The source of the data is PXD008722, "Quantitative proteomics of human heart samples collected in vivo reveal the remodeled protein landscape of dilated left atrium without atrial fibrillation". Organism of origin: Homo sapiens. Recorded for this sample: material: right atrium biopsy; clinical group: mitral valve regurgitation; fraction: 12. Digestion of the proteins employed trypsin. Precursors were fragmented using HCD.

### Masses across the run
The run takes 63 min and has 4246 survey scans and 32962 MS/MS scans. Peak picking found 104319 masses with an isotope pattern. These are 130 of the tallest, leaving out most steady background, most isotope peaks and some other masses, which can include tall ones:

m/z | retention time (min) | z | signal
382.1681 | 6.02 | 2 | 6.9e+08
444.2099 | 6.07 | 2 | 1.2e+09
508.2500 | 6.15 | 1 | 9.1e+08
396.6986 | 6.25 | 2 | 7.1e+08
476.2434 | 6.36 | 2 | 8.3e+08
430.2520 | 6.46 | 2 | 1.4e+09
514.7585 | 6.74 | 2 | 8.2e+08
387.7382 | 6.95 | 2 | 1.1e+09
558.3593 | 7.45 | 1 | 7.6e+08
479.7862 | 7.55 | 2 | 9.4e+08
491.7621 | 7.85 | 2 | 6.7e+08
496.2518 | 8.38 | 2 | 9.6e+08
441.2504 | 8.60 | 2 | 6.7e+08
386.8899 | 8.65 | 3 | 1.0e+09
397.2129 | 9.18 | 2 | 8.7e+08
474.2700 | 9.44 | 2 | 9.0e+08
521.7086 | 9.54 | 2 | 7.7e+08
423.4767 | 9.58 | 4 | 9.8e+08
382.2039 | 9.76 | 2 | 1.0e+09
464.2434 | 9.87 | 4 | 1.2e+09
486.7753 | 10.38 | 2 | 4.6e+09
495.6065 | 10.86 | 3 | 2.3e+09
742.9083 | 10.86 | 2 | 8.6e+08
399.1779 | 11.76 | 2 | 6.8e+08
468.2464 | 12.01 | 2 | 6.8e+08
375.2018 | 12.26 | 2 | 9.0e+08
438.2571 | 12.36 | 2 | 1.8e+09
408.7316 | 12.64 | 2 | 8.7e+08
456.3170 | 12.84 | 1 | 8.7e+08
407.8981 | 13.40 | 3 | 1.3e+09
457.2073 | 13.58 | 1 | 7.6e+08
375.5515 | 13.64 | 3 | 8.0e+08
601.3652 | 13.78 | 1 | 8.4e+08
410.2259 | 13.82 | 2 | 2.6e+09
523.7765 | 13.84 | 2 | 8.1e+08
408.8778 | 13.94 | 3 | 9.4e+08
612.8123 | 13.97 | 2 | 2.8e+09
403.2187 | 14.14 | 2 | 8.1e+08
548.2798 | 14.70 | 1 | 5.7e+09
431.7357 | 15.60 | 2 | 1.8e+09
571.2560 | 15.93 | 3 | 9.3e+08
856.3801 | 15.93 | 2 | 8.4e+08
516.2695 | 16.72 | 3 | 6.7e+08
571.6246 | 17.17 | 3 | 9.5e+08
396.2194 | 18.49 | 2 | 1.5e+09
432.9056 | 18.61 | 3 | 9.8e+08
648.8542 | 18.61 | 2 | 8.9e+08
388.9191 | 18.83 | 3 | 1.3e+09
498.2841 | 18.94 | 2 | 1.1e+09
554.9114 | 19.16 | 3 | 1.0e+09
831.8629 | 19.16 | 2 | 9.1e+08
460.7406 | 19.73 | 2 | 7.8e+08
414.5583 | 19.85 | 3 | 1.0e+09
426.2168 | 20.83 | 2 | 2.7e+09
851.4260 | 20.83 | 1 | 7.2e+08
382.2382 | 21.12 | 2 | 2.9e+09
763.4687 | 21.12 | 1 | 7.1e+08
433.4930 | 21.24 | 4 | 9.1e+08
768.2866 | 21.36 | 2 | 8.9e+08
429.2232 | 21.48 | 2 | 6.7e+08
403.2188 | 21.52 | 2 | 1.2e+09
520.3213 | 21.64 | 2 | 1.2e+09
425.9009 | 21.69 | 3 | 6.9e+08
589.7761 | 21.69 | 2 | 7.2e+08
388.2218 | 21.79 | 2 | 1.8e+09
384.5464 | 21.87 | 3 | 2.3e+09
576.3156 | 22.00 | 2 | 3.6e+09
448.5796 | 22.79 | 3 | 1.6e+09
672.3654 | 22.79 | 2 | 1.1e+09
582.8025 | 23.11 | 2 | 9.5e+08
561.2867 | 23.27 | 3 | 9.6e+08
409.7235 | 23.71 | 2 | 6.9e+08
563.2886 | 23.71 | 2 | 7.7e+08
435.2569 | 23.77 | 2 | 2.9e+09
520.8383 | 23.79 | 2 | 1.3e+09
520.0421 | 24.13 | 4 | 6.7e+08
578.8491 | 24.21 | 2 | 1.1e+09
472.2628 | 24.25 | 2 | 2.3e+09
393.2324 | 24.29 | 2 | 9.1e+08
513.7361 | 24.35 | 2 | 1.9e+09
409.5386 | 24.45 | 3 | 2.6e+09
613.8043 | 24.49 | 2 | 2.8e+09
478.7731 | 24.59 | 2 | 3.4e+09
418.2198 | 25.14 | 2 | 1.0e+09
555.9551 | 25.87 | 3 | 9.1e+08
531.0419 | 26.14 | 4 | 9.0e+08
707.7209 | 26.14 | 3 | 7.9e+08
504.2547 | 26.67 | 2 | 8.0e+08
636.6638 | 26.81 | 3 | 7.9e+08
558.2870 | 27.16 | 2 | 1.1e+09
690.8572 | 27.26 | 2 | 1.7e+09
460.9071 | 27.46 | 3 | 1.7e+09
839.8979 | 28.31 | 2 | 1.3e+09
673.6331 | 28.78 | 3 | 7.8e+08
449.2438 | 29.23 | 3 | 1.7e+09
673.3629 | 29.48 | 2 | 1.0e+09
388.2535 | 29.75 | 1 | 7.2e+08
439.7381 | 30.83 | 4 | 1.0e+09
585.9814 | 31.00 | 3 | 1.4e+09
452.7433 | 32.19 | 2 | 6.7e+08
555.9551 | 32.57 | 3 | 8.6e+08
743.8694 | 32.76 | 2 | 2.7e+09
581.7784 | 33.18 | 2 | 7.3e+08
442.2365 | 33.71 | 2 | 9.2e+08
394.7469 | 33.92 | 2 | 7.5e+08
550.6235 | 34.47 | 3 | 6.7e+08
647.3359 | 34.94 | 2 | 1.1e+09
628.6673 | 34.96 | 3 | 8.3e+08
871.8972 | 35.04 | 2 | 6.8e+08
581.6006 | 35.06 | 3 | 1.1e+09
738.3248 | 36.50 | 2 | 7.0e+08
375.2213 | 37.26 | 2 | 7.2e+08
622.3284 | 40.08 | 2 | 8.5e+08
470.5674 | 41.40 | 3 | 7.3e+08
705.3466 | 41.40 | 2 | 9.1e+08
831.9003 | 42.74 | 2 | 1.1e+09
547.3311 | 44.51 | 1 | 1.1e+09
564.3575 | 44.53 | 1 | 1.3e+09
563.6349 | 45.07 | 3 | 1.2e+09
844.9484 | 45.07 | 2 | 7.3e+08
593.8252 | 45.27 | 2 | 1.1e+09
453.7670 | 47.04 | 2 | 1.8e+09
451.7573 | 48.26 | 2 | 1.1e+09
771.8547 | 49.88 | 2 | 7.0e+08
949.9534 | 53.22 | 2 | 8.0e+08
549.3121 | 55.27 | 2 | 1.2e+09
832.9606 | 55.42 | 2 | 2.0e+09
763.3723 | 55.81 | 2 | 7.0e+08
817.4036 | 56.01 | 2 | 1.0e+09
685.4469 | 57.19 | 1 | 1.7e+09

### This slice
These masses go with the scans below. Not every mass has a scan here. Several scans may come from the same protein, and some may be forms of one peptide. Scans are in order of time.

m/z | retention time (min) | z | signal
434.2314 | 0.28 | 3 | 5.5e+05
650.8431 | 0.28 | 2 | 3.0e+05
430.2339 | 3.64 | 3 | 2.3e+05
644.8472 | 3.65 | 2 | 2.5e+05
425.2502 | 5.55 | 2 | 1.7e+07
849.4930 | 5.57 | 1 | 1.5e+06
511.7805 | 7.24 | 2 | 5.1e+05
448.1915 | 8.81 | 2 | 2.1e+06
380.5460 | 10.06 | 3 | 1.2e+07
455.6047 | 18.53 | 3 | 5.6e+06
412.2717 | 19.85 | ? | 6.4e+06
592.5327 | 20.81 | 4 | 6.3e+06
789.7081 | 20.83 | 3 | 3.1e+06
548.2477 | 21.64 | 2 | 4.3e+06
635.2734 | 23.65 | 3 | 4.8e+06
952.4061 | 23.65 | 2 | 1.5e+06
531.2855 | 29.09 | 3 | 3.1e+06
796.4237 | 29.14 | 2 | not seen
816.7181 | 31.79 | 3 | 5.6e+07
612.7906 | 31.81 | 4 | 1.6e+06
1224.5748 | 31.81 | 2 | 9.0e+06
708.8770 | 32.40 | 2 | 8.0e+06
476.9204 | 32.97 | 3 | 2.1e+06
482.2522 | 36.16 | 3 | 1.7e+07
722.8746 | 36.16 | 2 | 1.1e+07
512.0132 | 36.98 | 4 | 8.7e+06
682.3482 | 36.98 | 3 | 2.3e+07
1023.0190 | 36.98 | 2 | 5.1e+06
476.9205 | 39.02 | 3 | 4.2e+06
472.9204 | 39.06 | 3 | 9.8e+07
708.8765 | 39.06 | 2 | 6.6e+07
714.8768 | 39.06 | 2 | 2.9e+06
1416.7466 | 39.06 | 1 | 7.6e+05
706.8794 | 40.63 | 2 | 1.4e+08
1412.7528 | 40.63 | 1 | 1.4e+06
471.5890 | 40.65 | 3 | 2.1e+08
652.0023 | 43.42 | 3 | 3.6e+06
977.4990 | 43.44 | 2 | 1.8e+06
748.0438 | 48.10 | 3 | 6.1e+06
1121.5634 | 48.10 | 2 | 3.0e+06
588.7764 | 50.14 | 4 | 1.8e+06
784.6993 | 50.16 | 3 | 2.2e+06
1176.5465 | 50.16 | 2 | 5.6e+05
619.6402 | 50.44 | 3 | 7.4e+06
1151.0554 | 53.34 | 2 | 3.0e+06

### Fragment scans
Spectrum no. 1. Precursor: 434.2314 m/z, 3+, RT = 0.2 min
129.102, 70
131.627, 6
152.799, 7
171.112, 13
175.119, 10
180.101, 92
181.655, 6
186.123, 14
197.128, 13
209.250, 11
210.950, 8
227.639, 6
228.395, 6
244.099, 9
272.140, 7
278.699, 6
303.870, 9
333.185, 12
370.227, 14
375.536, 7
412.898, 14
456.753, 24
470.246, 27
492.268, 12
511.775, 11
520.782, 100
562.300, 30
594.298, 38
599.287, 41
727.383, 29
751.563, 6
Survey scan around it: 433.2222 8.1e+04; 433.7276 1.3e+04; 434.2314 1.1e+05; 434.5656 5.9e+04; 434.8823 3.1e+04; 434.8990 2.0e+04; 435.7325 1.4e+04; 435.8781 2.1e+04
Likeliest peptide: LM[+15.9949]GAGKKEHTGR (prob. 0.99)
From: Small acidic protein (SMAP, O00193)
Interpreted peaks:
* 520.782 = y10^2
* 599.287 = y5
* 594.298 = y11^2
* 562.300 = y11-64^2
* 727.383 = y6
* 470.246 = y4
* 456.753 = y8^2
* 186.123 = int GK
* 412.898 = p-64^3
* 197.128 = b2-64
* 492.268 = y9^2
* 333.185 = y3
* 511.775 = y10-18^2
* 175.119 = y1

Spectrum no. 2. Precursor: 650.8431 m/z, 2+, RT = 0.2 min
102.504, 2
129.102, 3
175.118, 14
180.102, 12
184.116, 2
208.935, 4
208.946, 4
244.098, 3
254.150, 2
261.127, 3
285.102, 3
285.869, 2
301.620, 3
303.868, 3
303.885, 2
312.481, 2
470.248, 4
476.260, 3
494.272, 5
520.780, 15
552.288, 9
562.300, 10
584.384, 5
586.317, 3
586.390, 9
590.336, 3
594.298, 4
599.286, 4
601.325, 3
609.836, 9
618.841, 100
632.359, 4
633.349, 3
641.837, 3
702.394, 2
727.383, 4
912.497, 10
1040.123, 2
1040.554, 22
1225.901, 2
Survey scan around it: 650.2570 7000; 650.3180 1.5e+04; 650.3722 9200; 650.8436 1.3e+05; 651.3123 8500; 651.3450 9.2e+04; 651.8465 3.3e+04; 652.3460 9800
Same neutral mass as scan 1, in a different charge state and at about the same time. Shared peaks include that scan's y1, y4, y5, y6, y10^2 and y11^2.
Likeliest peptide: LM[+15.9949]GAGKKEHTGR (prob. 0.99)
From: Small acidic protein (SMAP, O00193)
Interpreted peaks:
* 618.841 = p-64^2
* 1040.554 = y10
* 520.780 = y10^2
* 175.118 = y1
* 912.497 = y8
* 562.300 = y11-64^2
* 727.383 = y6
* 599.286 = y5
* 470.248 = y4
* 594.298 = y11^2
* 261.127 = b2
* 641.837 = p-18^2
* 702.394 = b7
* 254.150 = b3-64

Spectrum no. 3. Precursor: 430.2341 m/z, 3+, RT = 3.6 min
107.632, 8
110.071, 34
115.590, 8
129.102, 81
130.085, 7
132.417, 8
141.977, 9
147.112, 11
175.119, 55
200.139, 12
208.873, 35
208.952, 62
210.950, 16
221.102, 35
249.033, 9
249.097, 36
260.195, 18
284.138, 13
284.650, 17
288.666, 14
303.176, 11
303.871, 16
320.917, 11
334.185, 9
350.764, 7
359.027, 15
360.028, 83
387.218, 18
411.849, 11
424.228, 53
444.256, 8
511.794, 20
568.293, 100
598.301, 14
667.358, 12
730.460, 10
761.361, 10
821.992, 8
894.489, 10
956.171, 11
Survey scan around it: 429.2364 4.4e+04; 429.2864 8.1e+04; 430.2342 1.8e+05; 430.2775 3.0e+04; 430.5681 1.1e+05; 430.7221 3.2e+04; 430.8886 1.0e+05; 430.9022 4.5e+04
Likeliest peptide: EHKNIVHQQR (prob. 0.99)
From: F-BAR and double SH3 domains protein 2 (FCHSD2, O94868)
Interpreted peaks:
* 568.293 = y4
* 175.119 = y1
* 424.228 = p-18^3
* 249.097 = b2-18
* 110.071 = Imm-H
* 511.794 = y8^2
* 387.218 = y9^3
* 284.650 = y4^2
* 667.358 = y5
* 303.176 = y2
* 894.489 = y7
* 334.185 = y5^2

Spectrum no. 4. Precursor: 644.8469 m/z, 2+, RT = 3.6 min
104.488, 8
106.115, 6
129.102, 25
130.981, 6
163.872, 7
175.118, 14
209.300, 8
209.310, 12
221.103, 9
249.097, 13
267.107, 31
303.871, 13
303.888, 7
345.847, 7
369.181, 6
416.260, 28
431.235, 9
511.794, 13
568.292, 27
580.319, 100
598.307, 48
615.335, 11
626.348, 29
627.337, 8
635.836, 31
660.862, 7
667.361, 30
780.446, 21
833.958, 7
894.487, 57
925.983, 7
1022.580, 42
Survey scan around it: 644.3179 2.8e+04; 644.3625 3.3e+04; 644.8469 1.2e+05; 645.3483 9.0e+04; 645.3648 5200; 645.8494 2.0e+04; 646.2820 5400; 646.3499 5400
Same neutral mass as scan 3, in a different charge state and at about the same time. Shared peaks include that scan's y1, y4, y5, y7 and y8^2.
Likeliest peptide: EHKNIVHQQR (prob. 0.99)
From: F-BAR and double SH3 domains protein 2 (FCHSD2, O94868)
Interpreted peaks:
* 580.319 = y9^2
* 894.487 = y7
* 1022.580 = y8
* 635.836 = p-18^2
* 267.107 = b2
* 667.361 = y5
* 568.292 = y4
* 780.446 = y6
* 175.118 = y1
* 249.097 = b2-18
* 511.794 = y8^2
* 431.235 = y3

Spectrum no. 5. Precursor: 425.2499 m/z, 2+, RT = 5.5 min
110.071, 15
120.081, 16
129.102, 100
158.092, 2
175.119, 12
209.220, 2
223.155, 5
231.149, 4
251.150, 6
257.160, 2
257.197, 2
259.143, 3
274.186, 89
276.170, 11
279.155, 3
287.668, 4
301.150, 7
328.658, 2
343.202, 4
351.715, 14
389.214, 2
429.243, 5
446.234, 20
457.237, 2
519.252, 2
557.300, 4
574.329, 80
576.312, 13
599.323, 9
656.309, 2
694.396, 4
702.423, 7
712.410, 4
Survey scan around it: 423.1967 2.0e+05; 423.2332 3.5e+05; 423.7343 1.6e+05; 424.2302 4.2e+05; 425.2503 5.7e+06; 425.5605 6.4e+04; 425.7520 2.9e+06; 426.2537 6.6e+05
Likeliest peptide: FKKGDVR (prob. 0.99)
From: ATP-dependent RNA helicase DDX1 (DDX1, Q92499)
Interpreted peaks:
* 274.186 = y2
* 574.329 = y5
* 446.234 = y4
* 120.081 = Imm-F
* 351.715 = y6^2
* 576.312 = b5
* 175.119 = y1
* 276.170 = b2
* 702.423 = y6
* 301.150 = int KGD
* 429.243 = int KKGD
* 231.149 = b4^2
* 557.300 = y5-17
* 343.202 = y6-17^2
* 287.668 = y5^2
* 259.143 = b2-17
* 279.155 = y5-17^2
* 257.197 = int KK
* 158.092 = y1-17
* 389.214 = y3
* 257.160 = y2-17

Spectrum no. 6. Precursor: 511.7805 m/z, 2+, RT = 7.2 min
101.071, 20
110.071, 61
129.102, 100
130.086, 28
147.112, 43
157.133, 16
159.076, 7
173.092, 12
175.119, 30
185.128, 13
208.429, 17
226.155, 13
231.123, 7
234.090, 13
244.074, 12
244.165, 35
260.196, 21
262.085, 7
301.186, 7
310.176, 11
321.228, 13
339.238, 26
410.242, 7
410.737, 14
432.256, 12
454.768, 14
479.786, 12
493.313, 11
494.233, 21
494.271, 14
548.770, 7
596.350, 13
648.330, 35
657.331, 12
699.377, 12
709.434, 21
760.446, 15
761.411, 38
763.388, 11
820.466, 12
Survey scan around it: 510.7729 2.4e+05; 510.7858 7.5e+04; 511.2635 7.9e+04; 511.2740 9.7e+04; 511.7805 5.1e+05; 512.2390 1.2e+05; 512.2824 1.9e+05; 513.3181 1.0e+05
Likeliest peptide: no peptide assigned

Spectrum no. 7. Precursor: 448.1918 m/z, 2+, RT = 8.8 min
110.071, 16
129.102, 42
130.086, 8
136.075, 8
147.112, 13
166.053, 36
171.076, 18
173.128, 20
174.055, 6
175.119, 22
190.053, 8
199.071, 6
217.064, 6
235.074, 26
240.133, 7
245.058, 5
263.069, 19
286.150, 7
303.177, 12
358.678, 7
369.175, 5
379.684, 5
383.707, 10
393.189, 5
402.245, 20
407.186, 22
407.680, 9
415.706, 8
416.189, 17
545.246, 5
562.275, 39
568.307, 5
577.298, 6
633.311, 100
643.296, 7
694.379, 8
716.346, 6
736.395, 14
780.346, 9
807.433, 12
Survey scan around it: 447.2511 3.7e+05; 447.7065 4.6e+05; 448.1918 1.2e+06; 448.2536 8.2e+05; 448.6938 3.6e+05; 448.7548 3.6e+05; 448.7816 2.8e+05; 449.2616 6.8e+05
Likeliest peptide: N[+0.9840]M[+15.9949]AC[+57.0215]VQR (prob. 0.99)
From: Transgelin-2 (TAGLN2, P37802)
Interpreted peaks:
* 633.311 = y5
* 562.275 = y4
* 235.074 = a2
* 175.119 = y1
* 402.245 = y3
* 263.069 = b2
* 416.189 = p-64^2
* 303.177 = y2
* 780.346 = y6
* 286.150 = y2-17
* 716.346 = y6-64
* 199.071 = b2-64
* 245.058 = b2-18
* 545.246 = y4-17

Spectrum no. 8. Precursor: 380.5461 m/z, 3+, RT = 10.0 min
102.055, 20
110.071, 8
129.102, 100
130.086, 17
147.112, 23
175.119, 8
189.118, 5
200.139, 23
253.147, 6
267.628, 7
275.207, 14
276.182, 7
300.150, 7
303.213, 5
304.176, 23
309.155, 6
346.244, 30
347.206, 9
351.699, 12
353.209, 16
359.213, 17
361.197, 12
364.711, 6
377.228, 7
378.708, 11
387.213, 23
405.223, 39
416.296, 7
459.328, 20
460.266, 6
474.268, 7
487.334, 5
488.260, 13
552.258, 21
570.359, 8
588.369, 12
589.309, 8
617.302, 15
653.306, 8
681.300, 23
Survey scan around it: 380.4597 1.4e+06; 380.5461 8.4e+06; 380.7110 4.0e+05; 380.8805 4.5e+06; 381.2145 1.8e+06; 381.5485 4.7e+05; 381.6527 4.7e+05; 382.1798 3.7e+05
Likeliest peptide: RFTM[+15.9949]ELAKK (prob. 0.99)
From: Glutamate dehydrogenase 1, mitochondrial (GLUD1, P00367) (or a close relative)
Interpreted peaks:
* 129.102 = y1-18
* 405.223 = b3
* 346.244 = y3
* 147.112 = y1
* 681.300 = b5
* 387.213 = b3-18
* 304.176 = b2
* 200.139 = int AK
* 552.258 = b4
* 102.055 = Imm-E
* 459.328 = y4
* 130.086 = y1-17
* 359.213 = p-64^3
* 617.302 = b5-64
* 275.207 = y2
* 488.260 = b8-18^2
* 588.369 = y5
* 570.359 = y5-18
* 653.306 = a5
* 377.228 = a3
* 276.182 = a2
* 267.628 = b4-18^2

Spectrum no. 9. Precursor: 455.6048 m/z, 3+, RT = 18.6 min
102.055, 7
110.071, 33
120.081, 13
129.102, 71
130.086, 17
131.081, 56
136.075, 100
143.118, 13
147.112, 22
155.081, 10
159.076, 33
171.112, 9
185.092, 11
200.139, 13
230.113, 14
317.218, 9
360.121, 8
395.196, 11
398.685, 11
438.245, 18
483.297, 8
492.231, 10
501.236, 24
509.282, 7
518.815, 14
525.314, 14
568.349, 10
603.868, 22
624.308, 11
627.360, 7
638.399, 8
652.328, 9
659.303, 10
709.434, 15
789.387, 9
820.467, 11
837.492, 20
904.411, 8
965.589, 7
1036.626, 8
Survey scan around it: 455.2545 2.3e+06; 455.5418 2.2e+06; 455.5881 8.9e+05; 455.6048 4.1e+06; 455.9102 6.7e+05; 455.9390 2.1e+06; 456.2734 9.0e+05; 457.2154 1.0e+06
Likeliest peptide: SAAVAKQALAHGLK (prob. 0.99)
From: Aconitate hydratase, mitochondrial (ACO2, Q99798)
Interpreted peaks:
* 129.102 = y1-18
* 131.081 = a2
* 159.076 = b2
* 110.071 = Imm-H
* 147.112 = y1
* 603.868 = y12^2
* 837.492 = y8
* 130.086 = y1-17
* 709.434 = y7
* 518.815 = y10^2
* 230.113 = b3
* 525.314 = y5
* 200.139 = int AK
* 143.118 = int AV-28
* 820.467 = y8-17
* 568.349 = y11^2
* 317.218 = y3
* 171.112 = int AV
* 1036.626 = y10
* 638.399 = y6
* 483.297 = y9^2
* 965.589 = y9

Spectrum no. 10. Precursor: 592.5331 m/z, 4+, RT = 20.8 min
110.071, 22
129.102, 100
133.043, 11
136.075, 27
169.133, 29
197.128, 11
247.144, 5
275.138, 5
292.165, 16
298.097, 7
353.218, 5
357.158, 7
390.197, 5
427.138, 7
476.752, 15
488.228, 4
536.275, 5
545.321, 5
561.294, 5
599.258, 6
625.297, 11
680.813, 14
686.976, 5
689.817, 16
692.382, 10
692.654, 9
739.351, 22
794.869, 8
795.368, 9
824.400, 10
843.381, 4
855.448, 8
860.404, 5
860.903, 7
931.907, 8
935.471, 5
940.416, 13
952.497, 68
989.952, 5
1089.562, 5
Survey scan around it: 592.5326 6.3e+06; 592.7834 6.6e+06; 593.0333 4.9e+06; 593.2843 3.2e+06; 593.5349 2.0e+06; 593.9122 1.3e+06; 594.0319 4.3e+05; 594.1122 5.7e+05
Likeliest peptide: YKPVC[+57.0215]NQVEC[+57.0215]HPYFNQRK (prob. 0.99)
From: Aldo-keto reductase family 1 member C1 (AKR1C1, Q04828) (or a close relative)
Interpreted peaks:
* 129.102 = y1-18
* 952.497 = y7
* 169.133 = int PV-28
* 136.075 = Imm-Y
* 739.351 = y11^2
* 110.071 = Imm-H
* 689.817 = y10^2
* 292.165 = b2
* 476.752 = y7^2
* 680.813 = y10-18^2
* 940.416 = y14^2
* 133.043 = Imm-C(cam)
* 197.128 = int PV
* 625.297 = y9^2
* 692.382 = y5
* 692.654 = y16^3
* 795.368 = y12-17^2 isotope
* 794.869 = y12-17^2
* 855.448 = y6
* 931.907 = y14-17^2
* 427.138 = int EC[+57.0215]H
* 357.158 = int PVC[+57.0215]
* 860.903 = y13^2 isotope
* 298.097 = int C[+57.0215]H
* 599.258 = int PVC[+57.0215]NQ
* 1089.562 = y8
* 275.138 = b2-17
* 935.471 = y7-17
* 989.952 = y15^2
* 860.404 = y13^2

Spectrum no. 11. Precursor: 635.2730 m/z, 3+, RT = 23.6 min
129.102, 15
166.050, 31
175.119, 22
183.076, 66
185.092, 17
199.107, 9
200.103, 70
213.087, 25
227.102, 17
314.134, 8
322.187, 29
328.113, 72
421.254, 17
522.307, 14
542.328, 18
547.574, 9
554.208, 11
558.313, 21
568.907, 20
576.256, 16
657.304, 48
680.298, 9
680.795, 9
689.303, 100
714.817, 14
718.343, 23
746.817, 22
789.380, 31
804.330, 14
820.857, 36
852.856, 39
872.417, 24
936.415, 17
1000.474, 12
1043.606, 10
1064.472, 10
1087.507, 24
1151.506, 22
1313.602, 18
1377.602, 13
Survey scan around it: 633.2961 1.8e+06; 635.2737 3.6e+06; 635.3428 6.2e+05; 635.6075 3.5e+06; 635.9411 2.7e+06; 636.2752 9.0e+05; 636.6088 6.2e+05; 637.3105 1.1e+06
Likeliest peptide: AQPDDPESQM[+15.9949]AC[+57.0215]HVFR (prob. 0.99)
From: TBC1 domain family member 4 (TBC1D4, O60343)
Interpreted peaks:
* 689.303 = y11^2
* 328.113 = int PDD
* 200.103 = b2
* 183.076 = b2-17
* 657.304 = y11-64^2
* 852.856 = y14^2
* 820.857 = y14-64^2
* 789.380 = y6
* 322.187 = y2
* 213.087 = int PD
* 872.417 = y7-64
* 1087.507 = y9-64
* 718.343 = y5
* 175.119 = y1
* 1151.506 = y9
* 746.817 = y12^2
* 558.313 = y4
* 568.907 = y14^3
* 1313.602 = y11-64
* 936.415 = y7
* 185.092 = int PD-28
* 421.254 = y3
* 227.102 = int PE
* 576.256 = y9^2
* 714.817 = y12-64^2
* 804.330 = y13^2
* 1377.602 = y11
* 1000.474 = y8-64
* 554.208 = int PDDPE
* 1064.472 = y8
* 199.107 = int PE-28
* 680.795 = y11-17^2
* 680.298 = y11-18^2
* 314.134 = int PES

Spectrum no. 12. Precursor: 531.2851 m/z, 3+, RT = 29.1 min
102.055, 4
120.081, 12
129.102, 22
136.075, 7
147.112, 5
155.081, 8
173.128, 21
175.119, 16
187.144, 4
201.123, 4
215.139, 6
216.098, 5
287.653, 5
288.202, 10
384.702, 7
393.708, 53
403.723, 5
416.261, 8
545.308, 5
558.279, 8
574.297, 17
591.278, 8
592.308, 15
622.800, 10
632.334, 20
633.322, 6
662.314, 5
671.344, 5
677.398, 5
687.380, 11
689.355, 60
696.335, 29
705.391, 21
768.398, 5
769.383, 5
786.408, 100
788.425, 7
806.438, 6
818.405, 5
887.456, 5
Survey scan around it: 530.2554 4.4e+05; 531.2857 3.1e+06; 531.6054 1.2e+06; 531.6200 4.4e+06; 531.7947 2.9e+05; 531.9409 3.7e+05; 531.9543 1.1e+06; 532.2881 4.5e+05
Likeliest peptide: KSQFTITPGSEQIR (prob. 0.99)
From: Aconitate hydratase, mitochondrial (ACO2, Q99798)
Interpreted peaks:
* 786.408 = y7
* 689.355 = y6
* 393.708 = y7^2
* 705.391 = b6
* 632.334 = y5
* 574.297 = b5-18
* 175.119 = y1
* 592.308 = b5
* 120.081 = Imm-F
* 687.380 = b6-18
* 288.202 = y2
* 416.261 = y3
* 155.081 = int PG
* 788.425 = b7-18
* 384.702 = y7-18^2
* 215.139 = int TI
* 806.438 = b7
* 768.398 = y7-18
* 403.723 = b7^2
* 545.308 = y4
* 677.398 = a6
* 887.456 = y8
* 769.383 = y7-17
* 671.344 = y6-18
* 216.098 = int SQ
* 287.653 = b5-18^2
* 102.055 = Imm-E
* 187.144 = int TI-28

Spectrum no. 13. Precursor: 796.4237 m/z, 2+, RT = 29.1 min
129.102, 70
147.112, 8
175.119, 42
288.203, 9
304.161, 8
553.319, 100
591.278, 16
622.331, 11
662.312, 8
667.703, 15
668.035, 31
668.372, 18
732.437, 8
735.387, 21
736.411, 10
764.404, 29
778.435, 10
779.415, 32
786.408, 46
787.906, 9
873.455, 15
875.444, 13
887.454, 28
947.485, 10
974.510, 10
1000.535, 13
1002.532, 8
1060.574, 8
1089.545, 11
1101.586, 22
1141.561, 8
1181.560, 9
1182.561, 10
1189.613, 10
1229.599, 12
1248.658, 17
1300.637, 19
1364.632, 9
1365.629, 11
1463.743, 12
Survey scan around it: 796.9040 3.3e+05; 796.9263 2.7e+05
The same neutral mass as scan 12, at another charge and at about the same time. The peaks in common include scan 12's y1, y2, y7 and y8.
Likeliest peptide: KSQFTITPGSEQIR (prob. 0.99)
From: Aconitate hydratase, mitochondrial (ACO2, Q99798)
Interpreted peaks:
* 786.408 = y7
* 175.119 = y1
* 887.454 = y8
* 1101.586 = y10
* 1248.658 = y11
* 1000.535 = y9
* 1463.743 = y13
* 787.906 = p-17^2
* 288.203 = y2

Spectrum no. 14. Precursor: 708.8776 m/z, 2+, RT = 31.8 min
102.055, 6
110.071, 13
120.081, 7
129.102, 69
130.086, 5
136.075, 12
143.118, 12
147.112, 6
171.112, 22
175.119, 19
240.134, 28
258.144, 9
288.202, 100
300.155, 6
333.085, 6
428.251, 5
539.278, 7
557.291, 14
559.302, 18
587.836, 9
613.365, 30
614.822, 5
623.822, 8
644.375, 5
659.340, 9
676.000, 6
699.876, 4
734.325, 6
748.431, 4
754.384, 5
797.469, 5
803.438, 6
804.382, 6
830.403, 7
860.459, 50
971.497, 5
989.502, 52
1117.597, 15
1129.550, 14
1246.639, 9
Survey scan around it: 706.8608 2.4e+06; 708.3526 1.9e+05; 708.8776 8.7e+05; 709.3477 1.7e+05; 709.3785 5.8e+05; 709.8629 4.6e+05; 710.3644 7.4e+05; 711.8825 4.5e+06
Likeliest peptide: VAEKEGW[+3.9949]PLDIR (prob. 0.90)
From: Aconitate hydratase, mitochondrial (ACO2, Q99798)
Interpreted peaks:
* 288.202 = y2
* 989.502 = y8
* 860.459 = y7
* 613.365 = y5
* 240.134 = int EK-18
* 171.112 = b2
* 175.119 = y1
* 559.302 = y9^2
* 1117.597 = y9
* 1129.550 = b10
* 557.291 = b5
* 143.118 = a2
* 659.340 = y11^2
* 258.144 = int EK
* 1246.639 = y10
* 623.822 = y10^2
* 539.278 = b5-18
* 300.155 = b3
* 804.382 = b7
* 102.055 = Imm-E
* 803.438 = y6
* 971.497 = y8-18
* 614.822 = y10-18^2
* 428.251 = b4
* 699.876 = p-18^2

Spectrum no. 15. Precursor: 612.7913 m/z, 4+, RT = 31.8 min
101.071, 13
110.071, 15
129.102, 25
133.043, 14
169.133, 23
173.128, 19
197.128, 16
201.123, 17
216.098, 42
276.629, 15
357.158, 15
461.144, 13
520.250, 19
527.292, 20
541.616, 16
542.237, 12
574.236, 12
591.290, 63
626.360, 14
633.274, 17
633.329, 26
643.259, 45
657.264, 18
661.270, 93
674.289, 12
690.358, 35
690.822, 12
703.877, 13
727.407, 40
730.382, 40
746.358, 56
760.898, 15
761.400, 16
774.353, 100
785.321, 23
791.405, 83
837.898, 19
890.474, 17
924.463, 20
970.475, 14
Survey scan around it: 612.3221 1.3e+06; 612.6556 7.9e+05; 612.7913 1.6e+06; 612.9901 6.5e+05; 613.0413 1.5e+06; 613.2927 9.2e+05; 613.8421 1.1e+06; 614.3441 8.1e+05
Likeliest peptide: RQEC[+57.0215]SIPVC[+57.0215]GQDQVTVAM[+15.9949]TPR (prob. 0.90)
From: Prothrombin (F2, P00734)
Interpreted peaks:
* 774.353 = b6
* 661.270 = b5
* 791.405 = y7
* 591.290 = y5
* 746.358 = a6
* 643.259 = b5-18
* 727.407 = y7-64
* 690.358 = y6
* 169.133 = int PV-28
* 527.292 = y5-64
* 520.250 = y4
* 173.128 = int SI-28
* 837.898 = y15^2
* 657.264 = int PVC[+57.0215]GQD
* 201.123 = int SI
* 890.474 = y8
* 633.274 = a5
* 197.128 = int PV
* 357.158 = int PVC[+57.0215]
* 626.360 = y6-64
* 133.043 = Imm-C(cam)
* 970.475 = b8
* 461.144 = int C[+57.0215]GQD
* 101.071 = Imm-Q
* 542.237 = int PVC[+57.0215]GQ
* 574.236 = b4

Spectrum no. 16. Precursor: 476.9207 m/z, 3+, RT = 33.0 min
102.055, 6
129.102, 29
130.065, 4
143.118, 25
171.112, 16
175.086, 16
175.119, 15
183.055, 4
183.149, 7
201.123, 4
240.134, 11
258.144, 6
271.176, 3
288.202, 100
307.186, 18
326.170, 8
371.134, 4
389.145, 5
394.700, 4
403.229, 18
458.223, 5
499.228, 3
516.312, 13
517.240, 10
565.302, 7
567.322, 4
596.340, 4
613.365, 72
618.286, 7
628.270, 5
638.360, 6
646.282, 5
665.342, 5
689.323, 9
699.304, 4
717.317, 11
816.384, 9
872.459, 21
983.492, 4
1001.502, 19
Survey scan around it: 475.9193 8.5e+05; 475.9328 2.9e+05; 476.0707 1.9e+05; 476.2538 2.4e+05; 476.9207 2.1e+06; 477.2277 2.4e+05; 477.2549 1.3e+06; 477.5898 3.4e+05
Compared with scan 14, this peptide measures about 12.00 Da heavier. Recurring here: scan 14's b2, y1, y2 and y5. Shifted by that mass, divided by the ion's charge: scan 14's b7 to 816.384, y7 to 872.459, y8 to 1001.502, y9^2 to 565.302, y11^2 to 665.342.
Likeliest peptide: VAEKEGW[+15.9949]PLDIR (prob. 0.75)
From: Aconitate hydratase, mitochondrial (ACO2, Q99798), if the peptide is right
Interpreted peaks:
* 288.202 = y2
* 613.365 = y5
* 143.118 = a2
* 872.459 = y7
* 1001.502 = y8
* 403.229 = y3
* 307.186 = y5^2
* 171.112 = b2
* 175.119 = y1
* 516.312 = y4
* 240.134 = int EK-18
* 517.240 = int KEGW[+15.9949]
* 816.384 = b7
* 326.170 = int PLD
* 565.302 = y9^2
* 258.144 = int EK
* 102.055 = Imm-E
* 458.223 = int AEKE
* 665.342 = y11^2
* 389.145 = int EGW[+15.9949]
* 371.134 = int EGW[+15.9949]-18
* 983.492 = y8-18
* 596.340 = y5-17
* 271.176 = y2-17

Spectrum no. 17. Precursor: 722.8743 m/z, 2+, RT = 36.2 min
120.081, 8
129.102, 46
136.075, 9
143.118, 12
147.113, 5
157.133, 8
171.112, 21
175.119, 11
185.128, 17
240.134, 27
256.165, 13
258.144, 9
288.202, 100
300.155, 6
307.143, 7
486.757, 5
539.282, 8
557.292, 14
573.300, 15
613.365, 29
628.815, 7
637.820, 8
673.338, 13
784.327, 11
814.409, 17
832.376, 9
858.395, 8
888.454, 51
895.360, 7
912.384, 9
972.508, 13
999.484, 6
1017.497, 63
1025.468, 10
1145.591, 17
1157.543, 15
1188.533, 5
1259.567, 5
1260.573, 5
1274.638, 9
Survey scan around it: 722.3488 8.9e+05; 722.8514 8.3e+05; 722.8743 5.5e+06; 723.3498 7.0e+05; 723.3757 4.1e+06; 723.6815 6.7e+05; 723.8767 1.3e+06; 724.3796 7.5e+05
Compared with scan 14, this peptide measures about 27.99 Da heavier. The peaks in common include that scan's b2, b3, b5, y1, y2 and y5. Shifted by that mass: that scan's b7 to 832.376, b10 to 1157.543, y7 to 888.454, y8 to 1017.497, y9 to 1145.591.
Likeliest peptide: VAEKEGW[+31.9898]PLDIR (prob. 0.90)
From: Aconitate hydratase, mitochondrial (ACO2, Q99798)
Interpreted peaks:
* 288.202 = y2
* 1017.497 = y8
* 888.454 = y7
* 613.365 = y5
* 240.134 = int EK-18
* 171.112 = b2
* 814.409 = y6-17
* 1145.591 = y9
* 573.300 = y9^2
* 1157.543 = b10
* 557.292 = b5
* 673.338 = y11^2
* 143.118 = a2
* 175.119 = y1
* 258.144 = int EK
* 1274.638 = y10
* 832.376 = b7
* 637.820 = y10^2
* 539.282 = b5-18
* 628.815 = y10-18^2
* 300.155 = b3
* 999.484 = y8-18

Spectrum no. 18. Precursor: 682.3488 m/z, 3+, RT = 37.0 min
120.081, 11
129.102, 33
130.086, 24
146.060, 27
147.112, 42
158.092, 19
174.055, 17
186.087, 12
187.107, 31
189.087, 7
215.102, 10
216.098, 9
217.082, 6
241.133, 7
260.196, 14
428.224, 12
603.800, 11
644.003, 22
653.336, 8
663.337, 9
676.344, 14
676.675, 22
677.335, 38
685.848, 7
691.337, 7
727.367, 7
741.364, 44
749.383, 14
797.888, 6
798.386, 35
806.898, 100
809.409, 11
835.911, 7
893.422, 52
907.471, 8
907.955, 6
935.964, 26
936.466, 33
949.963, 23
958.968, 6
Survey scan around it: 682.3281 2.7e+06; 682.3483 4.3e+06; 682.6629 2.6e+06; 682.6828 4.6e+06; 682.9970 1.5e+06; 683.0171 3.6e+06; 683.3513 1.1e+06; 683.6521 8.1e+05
Likeliest peptide: DVGRPQPGRENFQNW[+3.9949]LK (prob. 0.90)
From: Transgelin-2 (TAGLN2, P37802)
Interpreted peaks:
* 893.422 = b15^2
* 741.364 = b13^2
* 147.112 = y1
* 677.335 = b12^2
* 798.386 = b14^2
* 129.102 = y1-18
* 187.107 = a2
* 130.086 = y1-17
* 949.963 = b16^2
* 644.003 = y16^3
* 676.675 = p-17^3
* 676.344 = p-18^3
* 260.196 = y2
* 428.224 = b4
* 809.409 = y13^2
* 603.800 = b11^2
* 120.081 = Imm-F
* 215.102 = b2
* 653.336 = b6

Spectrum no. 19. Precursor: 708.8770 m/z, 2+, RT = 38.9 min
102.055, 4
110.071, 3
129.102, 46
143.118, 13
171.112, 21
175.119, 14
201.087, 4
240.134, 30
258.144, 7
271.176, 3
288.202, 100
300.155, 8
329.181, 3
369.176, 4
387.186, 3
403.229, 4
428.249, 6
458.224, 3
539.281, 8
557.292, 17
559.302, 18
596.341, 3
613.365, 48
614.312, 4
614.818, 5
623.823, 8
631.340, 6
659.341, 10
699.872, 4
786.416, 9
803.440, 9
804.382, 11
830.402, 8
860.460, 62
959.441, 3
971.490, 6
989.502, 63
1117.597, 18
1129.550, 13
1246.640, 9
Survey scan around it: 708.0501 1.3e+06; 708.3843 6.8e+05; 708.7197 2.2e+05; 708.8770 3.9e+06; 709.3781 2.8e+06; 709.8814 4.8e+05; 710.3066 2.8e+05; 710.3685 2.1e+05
Same precursor as scan 14, but 7 min later. Shared peaks include that scan's y6, y7, y8, y9, y9^2, y10, y10^2 and y11^2.
Likeliest peptide: VAEKEGW[+3.9949]PLDIR (prob. 0.90)
From: Aconitate hydratase, mitochondrial (ACO2, Q99798)
Interpreted peaks:
* 288.202 = y2
* 989.502 = y8
* 860.460 = y7
* 613.365 = y5
* 240.134 = int EK-18
* 171.112 = b2
* 559.302 = y9^2
* 1117.597 = y9
* 557.292 = b5
* 175.119 = y1
* 1129.550 = b10
* 143.118 = a2
* 804.382 = b7
* 659.341 = y11^2
* 803.440 = y6
* 1246.640 = y10
* 786.416 = y6-17
* 623.823 = y10^2
* 539.281 = b5-18
* 300.155 = b3
* 258.144 = int EK
* 428.249 = b4
* 971.490 = y8-18
* 614.818 = y10-18^2
* 403.229 = y3
* 102.055 = Imm-E
* 614.312 = b6
* 699.872 = p-18^2
* 201.087 = int AE
* 369.176 = int EKE-18
* 329.181 = int AEK
* 458.224 = int AEKE
* 387.186 = int EKE
* 271.176 = y2-17
* 596.341 = y5-17

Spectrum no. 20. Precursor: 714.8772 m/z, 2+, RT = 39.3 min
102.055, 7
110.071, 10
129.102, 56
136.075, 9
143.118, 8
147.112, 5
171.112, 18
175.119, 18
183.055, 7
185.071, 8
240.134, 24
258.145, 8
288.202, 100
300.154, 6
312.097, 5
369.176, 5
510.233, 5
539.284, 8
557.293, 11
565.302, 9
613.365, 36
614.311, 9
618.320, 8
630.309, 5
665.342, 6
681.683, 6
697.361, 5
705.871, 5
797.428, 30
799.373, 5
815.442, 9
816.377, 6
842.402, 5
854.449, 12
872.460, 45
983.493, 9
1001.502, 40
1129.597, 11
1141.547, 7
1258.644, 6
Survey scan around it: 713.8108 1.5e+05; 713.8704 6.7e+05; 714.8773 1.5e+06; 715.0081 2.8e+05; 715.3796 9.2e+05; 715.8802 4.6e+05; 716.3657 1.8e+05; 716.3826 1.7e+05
Relative to scan 14, the neutral mass is about 12.00 Da heavier. Shared peaks include that scan's b2, b3, b5, y1, y2 and y5. Moved by the same mass: scan 14's b10 to 1141.547, y6 to 815.442, y7 to 872.460, y8 to 1001.502, y9 to 1129.597.
Likeliest peptide: VAEKEGW[+15.9949]PLDIR (prob. 0.90)
From: Aconitate hydratase, mitochondrial (ACO2, Q99798)
Interpreted peaks:
* 288.202 = y2
* 872.460 = y7
* 1001.502 = y8
* 613.365 = y5
* 797.428 = y6-18
* 240.134 = int EK-18
* 175.119 = y1
* 171.112 = b2
* 854.449 = y7-18
* 1129.597 = y9
* 557.293 = b5
* 815.442 = y6
* 614.311 = b6
* 983.493 = y8-18
* 565.302 = y9^2
* 258.145 = int EK
* 539.284 = b5-18
* 143.118 = a2
* 1141.547 = b10
* 102.055 = Imm-E
* 1258.644 = y10
* 300.154 = b3
* 665.342 = y11^2
* 705.871 = p-18^2

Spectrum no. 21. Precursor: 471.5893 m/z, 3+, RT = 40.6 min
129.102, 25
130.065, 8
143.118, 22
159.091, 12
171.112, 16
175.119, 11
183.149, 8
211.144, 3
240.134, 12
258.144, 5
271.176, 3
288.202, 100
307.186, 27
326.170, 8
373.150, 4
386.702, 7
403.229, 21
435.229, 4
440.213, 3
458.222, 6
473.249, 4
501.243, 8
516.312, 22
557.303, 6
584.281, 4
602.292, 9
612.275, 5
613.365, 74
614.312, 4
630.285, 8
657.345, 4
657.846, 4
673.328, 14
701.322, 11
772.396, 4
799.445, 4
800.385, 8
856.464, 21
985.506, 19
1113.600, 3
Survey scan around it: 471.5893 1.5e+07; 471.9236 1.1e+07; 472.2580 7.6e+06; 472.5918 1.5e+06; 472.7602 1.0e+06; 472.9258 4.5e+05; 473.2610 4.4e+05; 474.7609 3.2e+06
Against scan 19, this peptide measures about 3.99 Da lighter. The peaks in common include that scan's b2, b6, y1, y2, y3 and y5. Shifted by that mass: scan 19's b7 to 800.385, y6 to 799.445, y7 to 856.464, y8 to 985.506, y9 to 1113.600.
Likeliest peptide: VAEKEGWPLDIR (prob. 0.99)
From: Aconitate hydratase, mitochondrial (ACO2, Q99798)
Interpreted peaks:
* 288.202 = y2
* 613.365 = y5
* 307.186 = y5^2
* 143.118 = a2
* 516.312 = y4
* 403.229 = y3
* 856.464 = y7
* 985.506 = y8
* 171.112 = b2
* 159.091 = Imm-W
* 240.134 = int EK-18
* 175.119 = y1
* 183.149 = int PL-28
* 800.385 = b7
* 326.170 = int PLD
* 501.243 = int KEGW
* 458.222 = int AEKE
* 258.144 = int EK
* 657.846 = y11^2 isotope
* 657.345 = y11^2
* 614.312 = b6
* 772.396 = a7
* 799.445 = y6
* 373.150 = int EGW
* 271.176 = y2-17
* 211.144 = int PL
* 1113.600 = y9

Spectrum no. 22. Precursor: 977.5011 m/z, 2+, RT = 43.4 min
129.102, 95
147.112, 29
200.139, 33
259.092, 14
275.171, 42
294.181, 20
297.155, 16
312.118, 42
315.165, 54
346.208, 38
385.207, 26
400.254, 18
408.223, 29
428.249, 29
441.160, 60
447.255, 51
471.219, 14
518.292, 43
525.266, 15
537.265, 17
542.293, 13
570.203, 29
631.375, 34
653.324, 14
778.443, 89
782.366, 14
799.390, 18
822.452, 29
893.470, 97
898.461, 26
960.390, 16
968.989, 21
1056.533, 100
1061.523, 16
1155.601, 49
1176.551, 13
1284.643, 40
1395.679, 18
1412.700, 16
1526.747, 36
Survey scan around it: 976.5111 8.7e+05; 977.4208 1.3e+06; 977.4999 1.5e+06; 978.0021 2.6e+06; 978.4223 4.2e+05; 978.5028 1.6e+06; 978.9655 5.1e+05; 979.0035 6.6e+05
Likeliest peptide: AKDINQEVYN[+0.9840]FLATAGAK (prob. 0.99)
From: Aconitate hydratase, mitochondrial (ACO2, Q99798)
Interpreted peaks:
* 1056.533 = y10
* 893.470 = y9
* 129.102 = y1-18
* 778.443 = y8
* 315.165 = b3
* 447.255 = y5
* 1155.601 = y11
* 518.292 = y6
* 275.171 = y3
* 1284.643 = y12
* 346.208 = y4
* 1526.747 = y14
* 631.375 = y7
* 200.139 = b2
* 428.249 = b4
* 147.112 = y1
* 898.461 = b8
* 968.989 = p-17^2
* 1395.679 = y13-17
* 400.254 = a4
* 799.390 = b7
* 1412.700 = y13
* 1061.523 = b9
* 297.155 = b3-18
* 525.266 = b5-17
* 471.219 = int DINQ
* 782.366 = b7-17
* 653.324 = b6-17
* 542.293 = b5
* 1176.551 = b10

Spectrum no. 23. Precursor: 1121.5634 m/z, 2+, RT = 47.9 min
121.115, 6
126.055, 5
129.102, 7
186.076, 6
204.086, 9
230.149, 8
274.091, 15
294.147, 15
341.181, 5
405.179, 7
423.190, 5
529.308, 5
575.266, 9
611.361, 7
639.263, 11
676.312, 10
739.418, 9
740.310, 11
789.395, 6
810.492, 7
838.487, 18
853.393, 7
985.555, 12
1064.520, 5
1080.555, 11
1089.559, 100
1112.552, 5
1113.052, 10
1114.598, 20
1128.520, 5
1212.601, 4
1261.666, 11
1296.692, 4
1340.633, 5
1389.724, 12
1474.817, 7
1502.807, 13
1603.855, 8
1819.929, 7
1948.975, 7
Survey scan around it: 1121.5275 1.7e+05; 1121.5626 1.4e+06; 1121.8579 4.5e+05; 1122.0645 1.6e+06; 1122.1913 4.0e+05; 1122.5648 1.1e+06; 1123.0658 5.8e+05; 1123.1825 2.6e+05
Likeliest peptide: IRQNVQVFEFQLTSEEM[+15.9949]K (prob. 0.99)
From: Aldo-keto reductase family 1 member C1 (AKR1C1, Q04828) (or a close relative)
Interpreted peaks:
* 1089.559 = p-64^2
* 1114.598 = b9
* 838.487 = b7
* 294.147 = y2
* 1502.807 = b12
* 985.555 = b8
* 1389.724 = b11
* 1261.666 = b10
* 639.263 = y5
* 740.310 = y6
* 1113.052 = p-17^2
* 676.312 = y6-64
* 575.266 = y5-64
* 739.418 = b6
* 1603.855 = b13
* 230.149 = y2-64
* 810.492 = a7
* 1948.975 = b16
* 853.393 = y7
* 1819.929 = b15
* 611.361 = b5
* 405.179 = y3-18
* 1474.817 = a12
* 129.102 = y1-18
* 789.395 = y7-64
* 1128.520 = y9
* 423.190 = y3
* 1340.633 = y11-64
* 1064.520 = y9-64
* 1112.552 = p-18^2

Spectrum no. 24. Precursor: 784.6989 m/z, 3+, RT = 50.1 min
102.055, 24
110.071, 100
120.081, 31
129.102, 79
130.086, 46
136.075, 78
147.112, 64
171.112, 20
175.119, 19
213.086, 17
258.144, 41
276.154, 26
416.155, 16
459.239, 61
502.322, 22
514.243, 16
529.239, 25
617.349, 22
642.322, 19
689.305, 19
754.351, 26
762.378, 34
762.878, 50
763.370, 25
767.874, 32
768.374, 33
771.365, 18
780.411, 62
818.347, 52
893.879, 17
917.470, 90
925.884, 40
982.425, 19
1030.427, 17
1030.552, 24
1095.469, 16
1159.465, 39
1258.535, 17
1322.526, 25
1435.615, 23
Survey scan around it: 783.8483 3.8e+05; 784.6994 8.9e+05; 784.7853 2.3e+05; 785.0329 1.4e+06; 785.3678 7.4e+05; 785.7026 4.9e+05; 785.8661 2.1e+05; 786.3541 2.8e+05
Likeliest peptide: VAM[+15.9949]SHFEPN[+0.9840]EYIHYDLLEK (prob. 0.95)
From: Aconitate hydratase, mitochondrial (ACO2, Q99798)
Interpreted peaks:
* 110.071 = Imm-H
* 917.470 = y7
* 129.102 = y1-18
* 136.075 = Imm-Y
* 147.112 = y1
* 780.411 = y6
* 459.239 = y7^2
* 818.347 = b7
* 130.086 = y1-17
* 258.144 = y2-18
* 925.884 = b15^2
* 1159.465 = b10
* 768.374 = y12^2 isotope
* 767.874 = y12^2
* 120.081 = Imm-F
* 276.154 = y2
* 754.351 = b7-64
* 1322.526 = b11
* 529.239 = int IHYD
* 102.055 = Imm-E
* 1030.552 = y8
* 1435.615 = b12
* 617.349 = y5
* 502.322 = y4
* 171.112 = b2
* 982.425 = b16^2
* 689.305 = b6
* 1030.427 = b9
* 1258.535 = b11-64
* 213.086 = int PN[+0.9840]
* 1095.469 = b10-64
* 416.155 = int HYD

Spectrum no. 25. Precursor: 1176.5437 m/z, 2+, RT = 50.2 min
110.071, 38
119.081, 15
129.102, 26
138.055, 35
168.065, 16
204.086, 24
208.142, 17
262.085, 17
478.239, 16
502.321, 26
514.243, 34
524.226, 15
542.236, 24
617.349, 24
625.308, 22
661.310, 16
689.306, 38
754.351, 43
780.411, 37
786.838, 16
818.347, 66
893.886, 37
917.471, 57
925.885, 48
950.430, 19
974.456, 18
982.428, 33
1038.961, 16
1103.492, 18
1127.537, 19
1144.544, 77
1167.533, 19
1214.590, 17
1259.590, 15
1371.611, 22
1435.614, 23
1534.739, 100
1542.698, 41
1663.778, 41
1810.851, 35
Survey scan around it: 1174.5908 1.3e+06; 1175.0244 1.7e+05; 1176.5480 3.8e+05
The same neutral mass as scan 24, in a different charge state and at about the same time. The peaks in common include that scan's b7, b12, b15^2, b16^2, y4, y5, y6 and y7.
Likeliest peptide: VAM[+15.9949]SHFEPN[+0.9840]EYIHYDLLEK (prob. 0.90)
From: Aconitate hydratase, mitochondrial (ACO2, Q99798)
Interpreted peaks:
* 1534.739 = y12
* 1144.544 = p-64^2
* 818.347 = b7
* 917.471 = y7
* 925.885 = b15^2
* 754.351 = b7-64
* 1663.778 = y13
* 689.306 = b6
* 110.071 = Imm-H
* 780.411 = y6
* 1810.851 = y14
* 514.243 = a5
* 982.428 = b16^2
* 129.102 = y1-18
* 502.321 = y4
* 617.349 = y5
* 542.236 = b5
* 1435.614 = b12
* 625.308 = b6-64
* 1371.611 = b12-64
* 1167.533 = p-18^2
* 1103.492 = b18^2
* 974.456 = y15^2
* 478.239 = b5-64
* 786.838 = b13^2
* 661.310 = a6
* 1038.961 = b17^2
* 524.226 = b5-18

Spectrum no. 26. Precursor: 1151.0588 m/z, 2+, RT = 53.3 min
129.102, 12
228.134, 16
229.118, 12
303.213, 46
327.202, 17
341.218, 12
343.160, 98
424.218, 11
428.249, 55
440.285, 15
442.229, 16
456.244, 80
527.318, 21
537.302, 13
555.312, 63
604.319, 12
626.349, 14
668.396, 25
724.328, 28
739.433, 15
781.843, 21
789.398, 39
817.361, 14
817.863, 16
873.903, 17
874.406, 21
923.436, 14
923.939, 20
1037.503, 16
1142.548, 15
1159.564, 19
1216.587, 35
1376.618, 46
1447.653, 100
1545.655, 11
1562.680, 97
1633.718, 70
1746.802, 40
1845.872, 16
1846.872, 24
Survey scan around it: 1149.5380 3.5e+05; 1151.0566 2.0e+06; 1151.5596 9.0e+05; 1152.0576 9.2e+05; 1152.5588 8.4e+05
Likeliest peptide: DLGGIVLAN[+0.9840]AC[+57.0215]GPC[+57.0215]IGQWDRK (prob. 0.99)
From: Aconitate hydratase, mitochondrial (ACO2, Q99798)
Interpreted peaks:
* 1447.653 = y12
* 343.160 = b4
* 1562.680 = y13
* 456.244 = b5
* 1633.718 = y14
* 555.312 = b6
* 428.249 = a5
* 1376.618 = y11
* 303.213 = y2
* 1746.802 = y15
* 789.398 = y6
* 1216.587 = y10
* 724.328 = y12^2
* 668.396 = b7
* 1846.872 = y16 isotope
* 527.318 = a6
* 874.406 = y15^2 isotope
* 781.843 = y13^2
* 923.939 = y16^2 isotope
* 1159.564 = y9
* 327.202 = int GGIV
* 873.903 = y15^2
* 228.134 = int LGG
* 1845.872 = y16
* 817.863 = y14^2 isotope
* 1142.548 = b12
* 739.433 = b8
* 817.361 = y14^2
* 923.436 = y16^2
* 537.302 = b6-18
* 129.102 = y1-18
* 341.218 = int LGGI
* 604.319 = y4
* 229.118 = b2
* 1545.655 = y13-17

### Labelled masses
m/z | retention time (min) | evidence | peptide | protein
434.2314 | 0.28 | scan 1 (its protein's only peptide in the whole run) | LM[+15.9949]GAGKKEHTGR | SMAP (rests on one peptide)
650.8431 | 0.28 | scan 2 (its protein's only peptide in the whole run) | LM[+15.9949]GAGKKEHTGR | SMAP (rests on one peptide)
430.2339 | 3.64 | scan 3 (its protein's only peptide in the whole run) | EHKNIVHQQR | FCHSD2 (rests on one peptide)
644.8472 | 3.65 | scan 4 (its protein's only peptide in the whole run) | EHKNIVHQQR | FCHSD2 (rests on one peptide)
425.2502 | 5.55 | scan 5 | FKKGDVR | DDX1
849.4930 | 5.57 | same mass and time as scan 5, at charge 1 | FKKGDVR | DDX1
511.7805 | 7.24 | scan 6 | unassigned | -
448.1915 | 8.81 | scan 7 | N[+0.9840]M[+15.9949]AC[+57.0215]VQR | TAGLN2
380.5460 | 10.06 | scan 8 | RFTM[+15.9949]ELAKK | GLUD1 (or a close relative)
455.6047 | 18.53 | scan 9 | SAAVAKQALAHGLK | ACO2
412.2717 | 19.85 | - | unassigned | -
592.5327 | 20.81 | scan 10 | YKPVC[+57.0215]NQVEC[+57.0215]HPYFNQRK | AKR1C1 (or a close relative)
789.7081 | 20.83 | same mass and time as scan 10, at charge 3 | YKPVC[+57.0215]NQVEC[+57.0215]HPYFNQRK | AKR1C1 (or a close relative)
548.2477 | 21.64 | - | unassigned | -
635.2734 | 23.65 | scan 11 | AQPDDPESQM[+15.9949]AC[+57.0215]HVFR | TBC1D4
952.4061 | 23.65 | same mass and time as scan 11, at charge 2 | AQPDDPESQM[+15.9949]AC[+57.0215]HVFR | TBC1D4
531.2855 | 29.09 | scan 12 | KSQFTITPGSEQIR | ACO2
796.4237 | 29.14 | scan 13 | KSQFTITPGSEQIR | ACO2
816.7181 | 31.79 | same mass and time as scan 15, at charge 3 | RQEC[+57.0215]SIPVC[+57.0215]GQDQVTVAM[+15.9949]TPR | F2
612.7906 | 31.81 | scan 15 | RQEC[+57.0215]SIPVC[+57.0215]GQDQVTVAM[+15.9949]TPR | F2
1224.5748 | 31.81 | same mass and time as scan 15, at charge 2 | RQEC[+57.0215]SIPVC[+57.0215]GQDQVTVAM[+15.9949]TPR | F2
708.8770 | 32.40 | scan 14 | VAEKEGW[+3.9949]PLDIR | ACO2
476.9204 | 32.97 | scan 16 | VAEKEGW[+15.9949]PLDIR (uncertain) | ACO2, if the peptide is right
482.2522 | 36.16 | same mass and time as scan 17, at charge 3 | VAEKEGW[+31.9898]PLDIR | ACO2
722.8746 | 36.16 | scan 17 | VAEKEGW[+31.9898]PLDIR | ACO2
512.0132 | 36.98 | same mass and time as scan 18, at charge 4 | DVGRPQPGRENFQNW[+3.9949]LK | TAGLN2
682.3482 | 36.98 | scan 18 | DVGRPQPGRENFQNW[+3.9949]LK | TAGLN2
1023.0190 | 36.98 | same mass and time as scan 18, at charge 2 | DVGRPQPGRENFQNW[+3.9949]LK | TAGLN2
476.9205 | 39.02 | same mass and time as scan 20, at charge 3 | VAEKEGW[+15.9949]PLDIR | ACO2
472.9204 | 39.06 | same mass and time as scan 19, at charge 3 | VAEKEGW[+3.9949]PLDIR | ACO2
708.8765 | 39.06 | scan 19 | VAEKEGW[+3.9949]PLDIR | ACO2
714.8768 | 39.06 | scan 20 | VAEKEGW[+15.9949]PLDIR | ACO2
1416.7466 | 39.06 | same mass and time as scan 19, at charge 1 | VAEKEGW[+3.9949]PLDIR | ACO2
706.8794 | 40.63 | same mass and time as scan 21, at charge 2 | VAEKEGWPLDIR | ACO2
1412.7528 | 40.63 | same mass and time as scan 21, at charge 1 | VAEKEGWPLDIR | ACO2
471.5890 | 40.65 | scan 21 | VAEKEGWPLDIR | ACO2
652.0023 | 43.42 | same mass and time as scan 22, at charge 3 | AKDINQEVYN[+0.9840]FLATAGAK | ACO2
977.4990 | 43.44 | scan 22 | AKDINQEVYN[+0.9840]FLATAGAK | ACO2
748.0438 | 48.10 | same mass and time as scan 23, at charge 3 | IRQNVQVFEFQLTSEEM[+15.9949]K | AKR1C1 (or a close relative)
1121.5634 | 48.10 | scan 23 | IRQNVQVFEFQLTSEEM[+15.9949]K | AKR1C1 (or a close relative)
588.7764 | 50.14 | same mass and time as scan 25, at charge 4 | VAM[+15.9949]SHFEPN[+0.9840]EYIHYDLLEK | ACO2
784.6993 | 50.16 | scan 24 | VAM[+15.9949]SHFEPN[+0.9840]EYIHYDLLEK | ACO2
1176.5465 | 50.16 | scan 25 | VAM[+15.9949]SHFEPN[+0.9840]EYIHYDLLEK | ACO2
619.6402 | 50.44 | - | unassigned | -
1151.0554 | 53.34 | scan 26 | DLGGIVLAN[+0.9840]AC[+57.0215]GPC[+57.0215]IGQWDRK | ACO2

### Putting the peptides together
- Scans 7 and 18: 2 peptides of Transgelin-2 (TAGLN2, P37802). These scans cover residues 41-57 and 121-127 of its 199 residues.
- Scans 9, 12, 13, 14, 17, 19, 20, 21, 22, 24, 25 and 26: 6 peptides of Aconitate hydratase, mitochondrial (ACO2, Q99798). These scans cover residues 32-50, 143-160, 367-378, 396-409, 411-424 and 438-458 of its 780 residues. Scan 16 may belong here too.
- Scans 10 and 23: 2 peptides of Aldo-keto reductase family 1 member C1 (AKR1C1, Q04828). These scans cover residues 184-201 and 277-294 of its 323 residues. Each could also come from a close relative.